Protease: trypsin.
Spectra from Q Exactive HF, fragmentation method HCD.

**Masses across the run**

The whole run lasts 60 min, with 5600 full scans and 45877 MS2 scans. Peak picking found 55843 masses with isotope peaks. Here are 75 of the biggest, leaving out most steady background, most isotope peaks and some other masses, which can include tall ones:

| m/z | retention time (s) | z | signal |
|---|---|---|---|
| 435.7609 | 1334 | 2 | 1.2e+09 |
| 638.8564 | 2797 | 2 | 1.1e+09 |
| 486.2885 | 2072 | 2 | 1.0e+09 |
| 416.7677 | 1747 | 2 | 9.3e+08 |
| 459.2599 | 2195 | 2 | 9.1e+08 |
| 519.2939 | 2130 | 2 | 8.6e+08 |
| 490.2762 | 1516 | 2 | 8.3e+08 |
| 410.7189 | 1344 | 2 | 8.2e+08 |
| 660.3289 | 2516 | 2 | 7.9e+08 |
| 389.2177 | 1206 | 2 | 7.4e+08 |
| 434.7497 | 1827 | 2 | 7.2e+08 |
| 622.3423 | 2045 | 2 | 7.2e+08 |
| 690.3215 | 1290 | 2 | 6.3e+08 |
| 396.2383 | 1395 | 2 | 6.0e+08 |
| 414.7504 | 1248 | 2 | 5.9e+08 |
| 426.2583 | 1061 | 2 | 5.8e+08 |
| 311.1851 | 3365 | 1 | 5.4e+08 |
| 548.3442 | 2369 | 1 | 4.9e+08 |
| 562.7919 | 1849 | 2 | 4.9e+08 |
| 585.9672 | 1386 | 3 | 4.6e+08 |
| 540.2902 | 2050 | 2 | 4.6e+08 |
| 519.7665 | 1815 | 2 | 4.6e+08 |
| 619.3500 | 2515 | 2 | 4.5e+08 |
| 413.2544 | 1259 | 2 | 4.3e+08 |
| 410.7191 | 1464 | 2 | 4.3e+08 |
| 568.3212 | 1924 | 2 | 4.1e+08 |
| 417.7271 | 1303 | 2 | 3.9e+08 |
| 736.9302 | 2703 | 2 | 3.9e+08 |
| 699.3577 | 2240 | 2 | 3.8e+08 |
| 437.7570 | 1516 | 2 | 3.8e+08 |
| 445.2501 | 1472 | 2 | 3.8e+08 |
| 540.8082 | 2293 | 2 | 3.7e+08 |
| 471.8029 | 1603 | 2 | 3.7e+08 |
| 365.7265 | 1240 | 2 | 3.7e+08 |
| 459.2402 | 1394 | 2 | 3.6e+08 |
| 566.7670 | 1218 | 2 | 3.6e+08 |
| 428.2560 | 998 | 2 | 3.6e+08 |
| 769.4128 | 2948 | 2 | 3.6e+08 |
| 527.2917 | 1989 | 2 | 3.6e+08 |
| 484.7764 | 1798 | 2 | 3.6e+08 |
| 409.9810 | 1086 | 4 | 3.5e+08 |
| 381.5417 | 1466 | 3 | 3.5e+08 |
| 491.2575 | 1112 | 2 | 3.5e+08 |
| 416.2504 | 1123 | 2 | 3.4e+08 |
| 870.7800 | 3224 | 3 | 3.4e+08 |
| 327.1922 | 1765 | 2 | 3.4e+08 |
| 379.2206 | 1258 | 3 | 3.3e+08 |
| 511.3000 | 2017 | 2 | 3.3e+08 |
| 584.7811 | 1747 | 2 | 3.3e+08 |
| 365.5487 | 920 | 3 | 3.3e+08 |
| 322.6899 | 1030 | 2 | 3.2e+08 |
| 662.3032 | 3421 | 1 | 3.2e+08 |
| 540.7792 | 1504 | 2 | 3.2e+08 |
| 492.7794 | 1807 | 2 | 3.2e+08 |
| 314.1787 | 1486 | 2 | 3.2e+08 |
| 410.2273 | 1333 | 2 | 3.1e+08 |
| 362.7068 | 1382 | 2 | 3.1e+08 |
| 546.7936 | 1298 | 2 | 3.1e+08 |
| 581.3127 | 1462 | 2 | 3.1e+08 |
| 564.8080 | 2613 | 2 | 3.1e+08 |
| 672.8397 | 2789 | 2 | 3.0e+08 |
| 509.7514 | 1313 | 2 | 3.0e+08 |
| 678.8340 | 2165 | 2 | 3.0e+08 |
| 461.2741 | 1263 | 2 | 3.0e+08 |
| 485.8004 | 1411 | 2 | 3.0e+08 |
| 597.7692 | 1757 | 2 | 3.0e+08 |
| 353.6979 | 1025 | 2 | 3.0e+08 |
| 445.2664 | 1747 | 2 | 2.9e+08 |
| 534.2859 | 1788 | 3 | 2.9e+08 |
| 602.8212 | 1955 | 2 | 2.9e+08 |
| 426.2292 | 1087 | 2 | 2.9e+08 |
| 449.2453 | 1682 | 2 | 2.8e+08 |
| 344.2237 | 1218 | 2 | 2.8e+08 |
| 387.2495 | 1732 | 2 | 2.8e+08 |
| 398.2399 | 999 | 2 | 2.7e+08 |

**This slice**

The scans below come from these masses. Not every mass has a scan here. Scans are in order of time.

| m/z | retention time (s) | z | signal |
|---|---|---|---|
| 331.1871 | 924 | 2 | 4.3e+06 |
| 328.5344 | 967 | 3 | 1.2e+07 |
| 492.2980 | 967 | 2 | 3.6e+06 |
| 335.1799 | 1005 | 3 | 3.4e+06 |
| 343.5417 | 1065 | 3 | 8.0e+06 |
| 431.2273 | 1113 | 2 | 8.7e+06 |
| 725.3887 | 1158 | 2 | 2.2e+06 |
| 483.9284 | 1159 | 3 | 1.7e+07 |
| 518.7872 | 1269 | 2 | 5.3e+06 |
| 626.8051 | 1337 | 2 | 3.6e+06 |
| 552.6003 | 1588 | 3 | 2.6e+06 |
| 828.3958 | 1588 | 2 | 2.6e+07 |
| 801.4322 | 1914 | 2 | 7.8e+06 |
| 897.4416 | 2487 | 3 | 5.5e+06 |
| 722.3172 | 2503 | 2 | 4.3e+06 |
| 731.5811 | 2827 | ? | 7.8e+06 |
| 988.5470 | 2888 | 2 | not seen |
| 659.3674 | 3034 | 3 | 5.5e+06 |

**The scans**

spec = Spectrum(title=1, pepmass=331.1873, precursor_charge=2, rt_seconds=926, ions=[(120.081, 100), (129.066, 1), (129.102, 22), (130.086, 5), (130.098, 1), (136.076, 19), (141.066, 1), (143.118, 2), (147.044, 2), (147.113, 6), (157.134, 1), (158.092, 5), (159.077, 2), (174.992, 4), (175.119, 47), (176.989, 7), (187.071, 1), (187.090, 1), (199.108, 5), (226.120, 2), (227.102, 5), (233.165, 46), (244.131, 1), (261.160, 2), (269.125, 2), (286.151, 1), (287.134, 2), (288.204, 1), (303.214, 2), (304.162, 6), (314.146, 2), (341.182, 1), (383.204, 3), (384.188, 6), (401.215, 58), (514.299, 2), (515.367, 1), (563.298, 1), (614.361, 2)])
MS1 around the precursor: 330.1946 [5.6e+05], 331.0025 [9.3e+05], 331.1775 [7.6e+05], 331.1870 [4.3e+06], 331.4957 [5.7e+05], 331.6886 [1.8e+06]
Peptide candidates: not identified

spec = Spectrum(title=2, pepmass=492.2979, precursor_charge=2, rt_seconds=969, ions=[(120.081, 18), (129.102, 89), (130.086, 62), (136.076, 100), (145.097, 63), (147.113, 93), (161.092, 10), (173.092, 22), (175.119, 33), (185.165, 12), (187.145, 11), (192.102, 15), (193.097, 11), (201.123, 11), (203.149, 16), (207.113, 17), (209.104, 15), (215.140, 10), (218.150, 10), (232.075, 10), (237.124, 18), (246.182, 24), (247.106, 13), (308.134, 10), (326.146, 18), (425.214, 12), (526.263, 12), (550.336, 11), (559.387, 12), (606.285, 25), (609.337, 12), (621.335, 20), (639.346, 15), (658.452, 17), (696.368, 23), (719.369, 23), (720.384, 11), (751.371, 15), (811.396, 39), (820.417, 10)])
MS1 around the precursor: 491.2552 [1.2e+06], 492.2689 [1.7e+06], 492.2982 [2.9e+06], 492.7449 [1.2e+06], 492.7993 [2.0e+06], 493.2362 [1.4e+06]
Peptide candidates:
- TSHVTIVVK [0.99]
Labelled peaks: 147.113 = y1, 129.102 = y1-H2O, 130.086 = y1-NH3, 246.182 = y2, 621.335 = b6-H2O, 326.146 = b3, 658.452 = y6, 639.346 = b6, 559.387 = y5, 425.214 = b4, 526.263 = b5, 161.092 = a2, 308.134 = b3-H2O

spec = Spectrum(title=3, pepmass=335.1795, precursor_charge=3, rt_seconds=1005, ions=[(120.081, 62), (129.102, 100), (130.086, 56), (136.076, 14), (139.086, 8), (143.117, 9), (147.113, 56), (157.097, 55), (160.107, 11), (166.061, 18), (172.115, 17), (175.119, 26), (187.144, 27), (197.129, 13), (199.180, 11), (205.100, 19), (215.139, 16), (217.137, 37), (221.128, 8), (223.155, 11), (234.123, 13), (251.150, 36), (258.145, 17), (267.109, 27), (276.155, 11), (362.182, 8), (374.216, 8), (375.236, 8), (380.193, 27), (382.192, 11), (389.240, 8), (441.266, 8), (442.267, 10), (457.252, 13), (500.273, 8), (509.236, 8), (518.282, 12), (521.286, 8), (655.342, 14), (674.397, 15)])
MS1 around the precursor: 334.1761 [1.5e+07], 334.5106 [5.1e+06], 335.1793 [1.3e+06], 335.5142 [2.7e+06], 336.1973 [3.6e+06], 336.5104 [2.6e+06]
Peptide candidates:
- TMLHEIEK as its M+3 isotope [0.98]
Labelled peaks: 129.102 = y1-H2O, 130.086 = y1-NH3, 147.113 = y1, 380.193 = internal LHE, 205.100 = a2, 258.145 = y2-H2O, 655.342 = y5, 518.282 = y4, 276.155 = y2, 382.192 = internal MLH, 362.182 = internal LHE-H2O, 509.236 = internal HEIE, 389.240 = y3, 500.273 = y4-H2O

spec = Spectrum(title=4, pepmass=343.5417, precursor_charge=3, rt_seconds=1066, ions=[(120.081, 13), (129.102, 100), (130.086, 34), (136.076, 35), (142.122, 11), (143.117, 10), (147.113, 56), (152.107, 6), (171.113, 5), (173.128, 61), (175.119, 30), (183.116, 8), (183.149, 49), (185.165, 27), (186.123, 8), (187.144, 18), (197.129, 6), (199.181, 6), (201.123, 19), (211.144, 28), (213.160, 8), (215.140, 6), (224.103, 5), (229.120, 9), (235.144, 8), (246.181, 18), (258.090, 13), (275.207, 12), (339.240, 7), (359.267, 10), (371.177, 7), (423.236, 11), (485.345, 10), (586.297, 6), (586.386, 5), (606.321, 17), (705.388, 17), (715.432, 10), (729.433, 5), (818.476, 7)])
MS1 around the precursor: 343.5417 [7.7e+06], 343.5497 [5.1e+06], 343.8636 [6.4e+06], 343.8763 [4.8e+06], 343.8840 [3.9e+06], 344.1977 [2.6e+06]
Peptide candidates:
- IPLVSDTKR [0.98]
Labelled peaks: 183.149 = a2, 175.119 = y1, 211.144 = b2, 606.321 = y5, 705.388 = y6, 818.476 = y7

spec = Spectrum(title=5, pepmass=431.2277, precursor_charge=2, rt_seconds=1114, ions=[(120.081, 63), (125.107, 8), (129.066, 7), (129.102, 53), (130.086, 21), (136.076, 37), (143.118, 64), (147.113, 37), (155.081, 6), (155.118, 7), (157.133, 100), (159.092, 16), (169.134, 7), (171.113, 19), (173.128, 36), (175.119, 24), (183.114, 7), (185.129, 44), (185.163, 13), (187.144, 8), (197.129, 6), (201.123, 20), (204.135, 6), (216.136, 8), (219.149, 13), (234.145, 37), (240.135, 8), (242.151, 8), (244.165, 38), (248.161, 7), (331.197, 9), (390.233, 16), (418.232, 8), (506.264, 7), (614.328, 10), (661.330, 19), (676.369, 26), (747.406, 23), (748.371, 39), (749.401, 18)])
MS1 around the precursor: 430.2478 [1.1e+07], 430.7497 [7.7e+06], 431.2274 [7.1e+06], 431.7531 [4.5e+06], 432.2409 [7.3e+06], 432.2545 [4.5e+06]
Peptide candidates:
- LSGWSSPK [0.99]
Labelled peaks: 129.102 = y1-H2O, 244.165 = y2, 147.113 = y1, 173.128 = a2, 130.086 = y1-NH3, 201.123 = b2, 661.330 = y6, 159.092 = imm. W, 331.197 = y3, 240.135 = b3-H2O, 418.232 = y4, 183.114 = b2-H2O

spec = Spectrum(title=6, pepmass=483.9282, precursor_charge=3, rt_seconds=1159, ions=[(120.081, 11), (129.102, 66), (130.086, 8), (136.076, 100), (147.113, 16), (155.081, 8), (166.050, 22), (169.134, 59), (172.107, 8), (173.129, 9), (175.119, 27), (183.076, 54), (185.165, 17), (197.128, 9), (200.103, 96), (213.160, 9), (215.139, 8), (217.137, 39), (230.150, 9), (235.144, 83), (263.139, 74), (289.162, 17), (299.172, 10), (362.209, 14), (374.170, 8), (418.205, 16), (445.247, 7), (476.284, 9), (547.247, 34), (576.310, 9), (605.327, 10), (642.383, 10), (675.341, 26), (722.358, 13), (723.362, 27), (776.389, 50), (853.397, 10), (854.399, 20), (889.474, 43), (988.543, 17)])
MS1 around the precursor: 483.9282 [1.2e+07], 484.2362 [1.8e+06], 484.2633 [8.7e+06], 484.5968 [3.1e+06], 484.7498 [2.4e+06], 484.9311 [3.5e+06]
Peptide candidates:
- AQVYVLTKEEGGR [0.99]
Labelled peaks: 136.076 = imm. Y, 200.103 = b2, 235.144 = internal VY-CO, 263.139 = internal VY, 183.076 = b2-NH3, 776.389 = y7, 889.474 = y8, 547.247 = y5, 175.119 = y1, 675.341 = y6, 185.165 = internal VL-CO, 988.543 = y9, 289.162 = y3, 418.205 = y4, 362.209 = internal VYV, 299.172 = b3, 230.150 = internal TK, 197.128 = internal LT-H2O, 576.310 = y10(2+), 213.160 = internal VL, 215.139 = internal LT, 172.107 = a2

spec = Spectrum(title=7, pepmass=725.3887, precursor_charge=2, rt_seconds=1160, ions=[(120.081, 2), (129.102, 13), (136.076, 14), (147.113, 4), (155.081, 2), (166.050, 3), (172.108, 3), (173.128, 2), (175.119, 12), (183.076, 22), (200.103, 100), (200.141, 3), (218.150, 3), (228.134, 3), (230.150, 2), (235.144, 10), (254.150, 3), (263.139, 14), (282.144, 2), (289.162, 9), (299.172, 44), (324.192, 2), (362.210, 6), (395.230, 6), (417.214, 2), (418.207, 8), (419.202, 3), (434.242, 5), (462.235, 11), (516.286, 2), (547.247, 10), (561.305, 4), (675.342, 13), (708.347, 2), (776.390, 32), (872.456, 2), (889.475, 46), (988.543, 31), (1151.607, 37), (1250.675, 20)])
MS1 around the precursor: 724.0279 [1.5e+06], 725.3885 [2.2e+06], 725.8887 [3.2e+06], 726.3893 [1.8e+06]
Same neutral mass as scan 6, in a different charge state and at about the same time. Recurring here: scan 6's y1, y3, y4, y5, y6, y7, y8 and y9.
Peptide candidates:
- AQVYVLTKEEGGR [0.99]
Labelled peaks: 200.103 = b2, 889.475 = y8, 299.172 = b3, 1151.607 = y10, 776.390 = y7, 988.543 = y9, 183.076 = b2-NH3, 1250.675 = y11, 136.076 = imm. Y, 263.139 = internal VY, 675.342 = y6, 175.119 = y1, 462.235 = b4, 235.144 = internal VY-CO, 547.247 = y5, 289.162 = y3, 418.207 = y4, 362.210 = internal VYV, 434.242 = a4, 561.305 = b5, 172.108 = a2, 200.141 = internal QV-CO, 228.134 = internal QV, 872.456 = y8-NH3, 230.150 = internal TK, 282.144 = b3-NH3

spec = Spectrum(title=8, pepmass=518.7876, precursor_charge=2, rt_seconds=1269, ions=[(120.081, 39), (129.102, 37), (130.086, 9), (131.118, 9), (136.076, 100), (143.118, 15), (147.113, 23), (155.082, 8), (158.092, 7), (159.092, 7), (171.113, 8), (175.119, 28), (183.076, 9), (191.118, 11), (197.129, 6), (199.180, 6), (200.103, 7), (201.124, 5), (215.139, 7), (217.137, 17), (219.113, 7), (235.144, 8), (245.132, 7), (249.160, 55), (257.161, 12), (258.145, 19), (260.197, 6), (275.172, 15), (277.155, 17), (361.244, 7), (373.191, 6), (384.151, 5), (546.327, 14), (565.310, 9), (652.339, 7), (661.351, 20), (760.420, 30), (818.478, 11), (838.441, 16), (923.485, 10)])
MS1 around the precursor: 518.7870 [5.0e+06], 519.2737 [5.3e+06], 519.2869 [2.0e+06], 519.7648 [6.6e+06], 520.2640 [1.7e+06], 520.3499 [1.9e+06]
Peptide candidates:
- IYVDGGATLK [0.99]
Labelled peaks: 136.076 = imm. Y, 249.160 = a2, 129.102 = y1-H2O, 760.420 = y8, 147.113 = y1, 661.351 = y7, 277.155 = b2, 546.327 = y6, 923.485 = y9, 130.086 = y1-NH3, 215.139 = internal TL, 361.244 = y3, 197.129 = internal TL-H2O, 260.197 = y2

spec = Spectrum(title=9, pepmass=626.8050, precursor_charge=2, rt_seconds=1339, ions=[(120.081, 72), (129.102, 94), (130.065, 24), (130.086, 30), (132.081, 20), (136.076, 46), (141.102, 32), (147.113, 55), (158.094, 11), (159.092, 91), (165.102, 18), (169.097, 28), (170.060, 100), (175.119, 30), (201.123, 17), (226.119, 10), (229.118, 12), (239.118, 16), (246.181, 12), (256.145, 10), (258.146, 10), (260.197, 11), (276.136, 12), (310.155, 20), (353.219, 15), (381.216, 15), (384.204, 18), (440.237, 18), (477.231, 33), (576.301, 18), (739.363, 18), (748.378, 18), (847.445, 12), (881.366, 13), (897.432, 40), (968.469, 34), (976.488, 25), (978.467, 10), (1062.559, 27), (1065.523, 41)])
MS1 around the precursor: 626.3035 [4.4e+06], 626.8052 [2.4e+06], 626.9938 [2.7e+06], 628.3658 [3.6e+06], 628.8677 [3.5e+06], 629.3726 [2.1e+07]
Peptide candidates:
- WPAGTYVSNEK as its M+1 isotope [0.99]
Labelled peaks: 129.102 = y1-H2O, 159.092 = imm. W, 147.113 = y1, 136.076 = imm. Y, 1065.523 = y10, 897.432 = y8, 968.469 = y9, 477.231 = y4, 130.086 = y1-NH3, 576.301 = y5, 739.363 = y6, 226.119 = internal PAG, 256.145 = a2, 258.146 = y2-H2O

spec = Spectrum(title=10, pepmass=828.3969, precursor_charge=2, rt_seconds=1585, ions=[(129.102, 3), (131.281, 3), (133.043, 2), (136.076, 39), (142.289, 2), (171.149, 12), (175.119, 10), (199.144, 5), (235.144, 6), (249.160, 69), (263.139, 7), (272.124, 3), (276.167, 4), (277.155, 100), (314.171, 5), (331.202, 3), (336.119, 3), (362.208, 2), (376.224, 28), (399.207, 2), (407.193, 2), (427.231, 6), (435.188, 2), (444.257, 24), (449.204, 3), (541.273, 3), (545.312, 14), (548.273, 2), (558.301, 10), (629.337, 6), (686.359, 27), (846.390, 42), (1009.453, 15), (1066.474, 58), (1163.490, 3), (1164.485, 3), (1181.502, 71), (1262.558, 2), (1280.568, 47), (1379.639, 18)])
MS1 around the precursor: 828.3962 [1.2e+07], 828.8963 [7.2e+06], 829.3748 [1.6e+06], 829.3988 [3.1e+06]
Peptide candidates:
- LYVVDGYC[Carbamidomethyl]GANPATR [0.99]
Labelled peaks: 277.155 = b2, 1181.502 = y11, 249.160 = a2, 1066.474 = y10, 1280.568 = y12, 846.390 = y8, 136.076 = imm. Y, 376.224 = b3, 686.359 = y7, 444.257 = y4, 1379.639 = y13, 1009.453 = y9, 171.149 = internal VV-CO, 558.301 = y5, 175.119 = y1, 263.139 = internal YV, 235.144 = internal YV-CO, 629.337 = y6, 427.231 = y4-NH3, 199.144 = internal VV, 314.171 = internal VVD, 276.167 = y2, 336.119 = internal DGY, 272.124 = internal VDG, 1164.485 = y11-NH3, 1163.490 = y11-H2O, 541.273 = y5-NH3, 1262.558 = y12-H2O, 435.188 = internal VDGY, 133.043 = imm. C(cam), 362.208 = internal YVV

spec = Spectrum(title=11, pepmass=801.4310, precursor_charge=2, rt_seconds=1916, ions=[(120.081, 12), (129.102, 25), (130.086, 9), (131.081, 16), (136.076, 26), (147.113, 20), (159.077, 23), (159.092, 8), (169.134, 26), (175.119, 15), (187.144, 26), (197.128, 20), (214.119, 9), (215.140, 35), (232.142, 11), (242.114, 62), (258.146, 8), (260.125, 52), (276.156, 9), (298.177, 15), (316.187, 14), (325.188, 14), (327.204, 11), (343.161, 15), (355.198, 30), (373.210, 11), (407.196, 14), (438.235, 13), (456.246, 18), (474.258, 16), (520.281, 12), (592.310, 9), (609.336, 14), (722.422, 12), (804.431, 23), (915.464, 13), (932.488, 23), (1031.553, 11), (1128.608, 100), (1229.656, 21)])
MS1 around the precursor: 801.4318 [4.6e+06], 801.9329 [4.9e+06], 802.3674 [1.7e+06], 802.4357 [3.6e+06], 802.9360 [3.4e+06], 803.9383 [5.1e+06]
Peptide candidates:
- SATLTPVQGNLLMEK [0.99]
Labelled peaks: 1128.608 = y10, 242.114 = b3-H2O, 260.125 = b3, 215.140 = internal TL, 355.198 = b4-H2O, 169.134 = internal PV-CO, 187.144 = internal TL-CO, 129.102 = y1-H2O, 932.488 = y8, 159.077 = b2, 804.431 = y7, 1229.656 = y11, 147.113 = y1, 197.128 = internal PV, 456.246 = b5-H2O, 131.081 = a2, 474.258 = b5, 298.177 = internal TPV, 316.187 = internal TLT, 325.188 = internal PVQ, 407.196 = y3, 609.336 = internal PVQGNL, 915.464 = y8-NH3, 520.281 = y4, 373.210 = b4, 1031.553 = y9, 130.086 = y1-NH3, 276.156 = y2, 258.146 = y2-H2O

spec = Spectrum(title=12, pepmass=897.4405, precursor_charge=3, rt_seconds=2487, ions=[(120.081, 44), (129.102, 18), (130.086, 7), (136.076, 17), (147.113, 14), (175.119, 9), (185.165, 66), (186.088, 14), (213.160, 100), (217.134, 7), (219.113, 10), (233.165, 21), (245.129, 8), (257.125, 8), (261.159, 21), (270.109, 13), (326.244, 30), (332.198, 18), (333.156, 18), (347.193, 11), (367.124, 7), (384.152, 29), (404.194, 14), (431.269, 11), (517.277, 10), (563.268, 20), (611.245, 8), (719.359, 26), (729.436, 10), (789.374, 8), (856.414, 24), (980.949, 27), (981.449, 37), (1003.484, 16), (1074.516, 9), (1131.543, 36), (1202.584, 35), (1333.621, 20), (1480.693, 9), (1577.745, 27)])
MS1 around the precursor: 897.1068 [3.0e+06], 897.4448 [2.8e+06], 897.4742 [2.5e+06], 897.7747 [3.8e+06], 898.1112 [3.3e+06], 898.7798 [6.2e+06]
Peptide candidates:
- LVIFANAPGDNPFMAGAFHGVSEAEK as its M+1 isotope [0.98]
Labelled peaks: 213.160 = b2, 185.165 = a2, 120.081 = imm. F, 981.449 = y19(2+) isotope, 1131.543 = y11, 1202.584 = y12, 326.244 = b3, 384.152 = internal PGDN, 1577.745 = y15, 980.949 = y19(2+), 719.359 = y7, 856.414 = y8, 233.165 = internal IF-CO, 261.159 = internal IF, 563.268 = y5, 1333.621 = y13, 333.156 = internal FAN, 129.102 = y1-H2O, 332.198 = internal IFA, 1003.484 = y9, 186.088 = internal AN, 147.113 = y1, 404.194 = internal FANA, 270.109 = internal PGD, 347.193 = y3, 431.269 = internal VIFA, 729.436 = b7, 219.113 = internal FA, 1074.516 = y10, 1480.693 = y14, 789.374 = y15(2+), 257.125 = internal ANA, 245.129 = internal PF, 217.134 = internal PF-CO, 130.086 = y1-NH3

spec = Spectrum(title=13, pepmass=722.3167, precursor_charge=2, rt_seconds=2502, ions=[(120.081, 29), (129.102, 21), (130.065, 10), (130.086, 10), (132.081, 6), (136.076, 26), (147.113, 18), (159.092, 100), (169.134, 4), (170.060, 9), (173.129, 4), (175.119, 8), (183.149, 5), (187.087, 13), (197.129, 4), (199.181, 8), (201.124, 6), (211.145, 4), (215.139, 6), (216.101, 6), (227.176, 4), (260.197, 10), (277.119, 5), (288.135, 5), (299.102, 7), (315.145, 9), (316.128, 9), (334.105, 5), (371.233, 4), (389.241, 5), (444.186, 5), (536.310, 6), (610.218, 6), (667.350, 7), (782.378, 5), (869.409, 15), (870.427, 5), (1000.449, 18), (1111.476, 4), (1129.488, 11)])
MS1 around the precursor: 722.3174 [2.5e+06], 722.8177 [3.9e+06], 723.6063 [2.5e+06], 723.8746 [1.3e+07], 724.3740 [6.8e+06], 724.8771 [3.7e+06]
Peptide candidates:
- GAWEMSDMFEIK [0.99]
Labelled peaks: 159.092 = imm. W, 120.081 = imm. F, 129.102 = y1-H2O, 1000.449 = y8, 147.113 = y1, 869.409 = y7, 1129.488 = y9, 260.197 = y2, 130.086 = y1-NH3, 315.145 = b3, 316.128 = internal WE, 667.350 = y5, 536.310 = y4, 334.105 = internal MSD, 277.119 = internal FE, 782.378 = y6, 389.241 = y3, 288.135 = internal WE-CO, 444.186 = b4, 371.233 = y3-H2O, 1111.476 = y9-H2O

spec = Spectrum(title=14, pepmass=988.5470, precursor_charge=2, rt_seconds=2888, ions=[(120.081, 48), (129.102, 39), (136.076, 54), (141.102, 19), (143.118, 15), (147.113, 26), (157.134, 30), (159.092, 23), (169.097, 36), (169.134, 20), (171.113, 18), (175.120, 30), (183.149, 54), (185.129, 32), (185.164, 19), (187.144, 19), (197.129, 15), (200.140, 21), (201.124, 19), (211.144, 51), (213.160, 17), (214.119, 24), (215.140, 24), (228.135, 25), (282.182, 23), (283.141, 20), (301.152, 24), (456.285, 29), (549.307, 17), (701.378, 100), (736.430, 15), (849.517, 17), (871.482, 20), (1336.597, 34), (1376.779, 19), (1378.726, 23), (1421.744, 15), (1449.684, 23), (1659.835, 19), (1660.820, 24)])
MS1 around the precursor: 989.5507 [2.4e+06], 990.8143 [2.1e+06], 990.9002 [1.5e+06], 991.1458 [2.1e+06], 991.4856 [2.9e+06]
Peptide candidates:
- VNSLNASNAAAILAYEILK as its M+1 isotope [0.90]
Labelled peaks: 136.076 = imm. Y, 129.102 = y1-H2O, 147.113 = y1, 301.152 = b3, 214.119 = b2, 283.141 = b3-H2O, 1376.779 = y13, 849.517 = y7, 736.430 = y6

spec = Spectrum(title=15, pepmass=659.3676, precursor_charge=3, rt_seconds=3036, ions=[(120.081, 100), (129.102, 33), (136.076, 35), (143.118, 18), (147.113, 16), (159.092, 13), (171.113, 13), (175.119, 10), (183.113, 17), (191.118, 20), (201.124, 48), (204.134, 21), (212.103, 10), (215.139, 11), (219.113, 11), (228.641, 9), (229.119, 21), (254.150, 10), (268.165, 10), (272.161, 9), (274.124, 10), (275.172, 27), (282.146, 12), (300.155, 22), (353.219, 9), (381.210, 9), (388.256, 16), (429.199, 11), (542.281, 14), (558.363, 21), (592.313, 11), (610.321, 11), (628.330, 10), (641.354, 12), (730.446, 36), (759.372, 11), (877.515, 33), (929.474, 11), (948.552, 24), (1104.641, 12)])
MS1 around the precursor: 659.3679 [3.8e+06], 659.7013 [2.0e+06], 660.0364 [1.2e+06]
Peptide candidates:
- EVAVGTAMLGVAFATGLLAGK [0.99]
Labelled peaks: 120.081 = imm. F, 201.124 = a2, 730.446 = y8, 129.102 = y1-H2O, 877.515 = y9, 275.172 = y3, 948.552 = y10, 300.155 = b3, 229.119 = b2, 558.363 = y6, 204.134 = y2, 191.118 = internal AF-CO, 143.118 = internal VA-CO, 388.256 = y4, 147.113 = y1, 171.113 = internal VA, 282.146 = b3-H2O, 1104.641 = y12, 219.113 = internal AF, 610.321 = b7-H2O, 759.372 = b8, 929.474 = b10, 628.330 = b7, 381.210 = b4-H2O, 272.161 = a3

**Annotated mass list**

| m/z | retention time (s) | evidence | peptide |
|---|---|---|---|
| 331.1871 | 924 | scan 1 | unassigned |
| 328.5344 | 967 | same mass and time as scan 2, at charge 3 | TSHVTIVVK |
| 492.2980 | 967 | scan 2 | TSHVTIVVK |
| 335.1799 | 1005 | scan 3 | TMLHEIEK as its M+3 isotope |
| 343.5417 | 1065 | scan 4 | IPLVSDTKR |
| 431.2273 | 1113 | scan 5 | LSGWSSPK |
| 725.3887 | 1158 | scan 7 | AQVYVLTKEEGGR |
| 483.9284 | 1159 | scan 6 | AQVYVLTKEEGGR |
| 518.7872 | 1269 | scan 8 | IYVDGGATLK |
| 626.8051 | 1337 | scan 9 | WPAGTYVSNEK as its M+1 isotope |
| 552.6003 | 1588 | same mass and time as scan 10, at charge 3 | LYVVDGYC[Carbamidomethyl]GANPATR |
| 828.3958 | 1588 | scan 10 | LYVVDGYC[Carbamidomethyl]GANPATR |
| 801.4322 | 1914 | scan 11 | SATLTPVQGNLLMEK |
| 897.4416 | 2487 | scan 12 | LVIFANAPGDNPFMAGAFHGVSEAEK as its M+1 isotope |
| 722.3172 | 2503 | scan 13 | GAWEMSDMFEIK |
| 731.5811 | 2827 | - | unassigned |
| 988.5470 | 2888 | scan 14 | VNSLNASNAAAILAYEILK as its M+1 isotope |
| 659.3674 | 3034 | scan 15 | EVAVGTAMLGVAFATGLLAGK |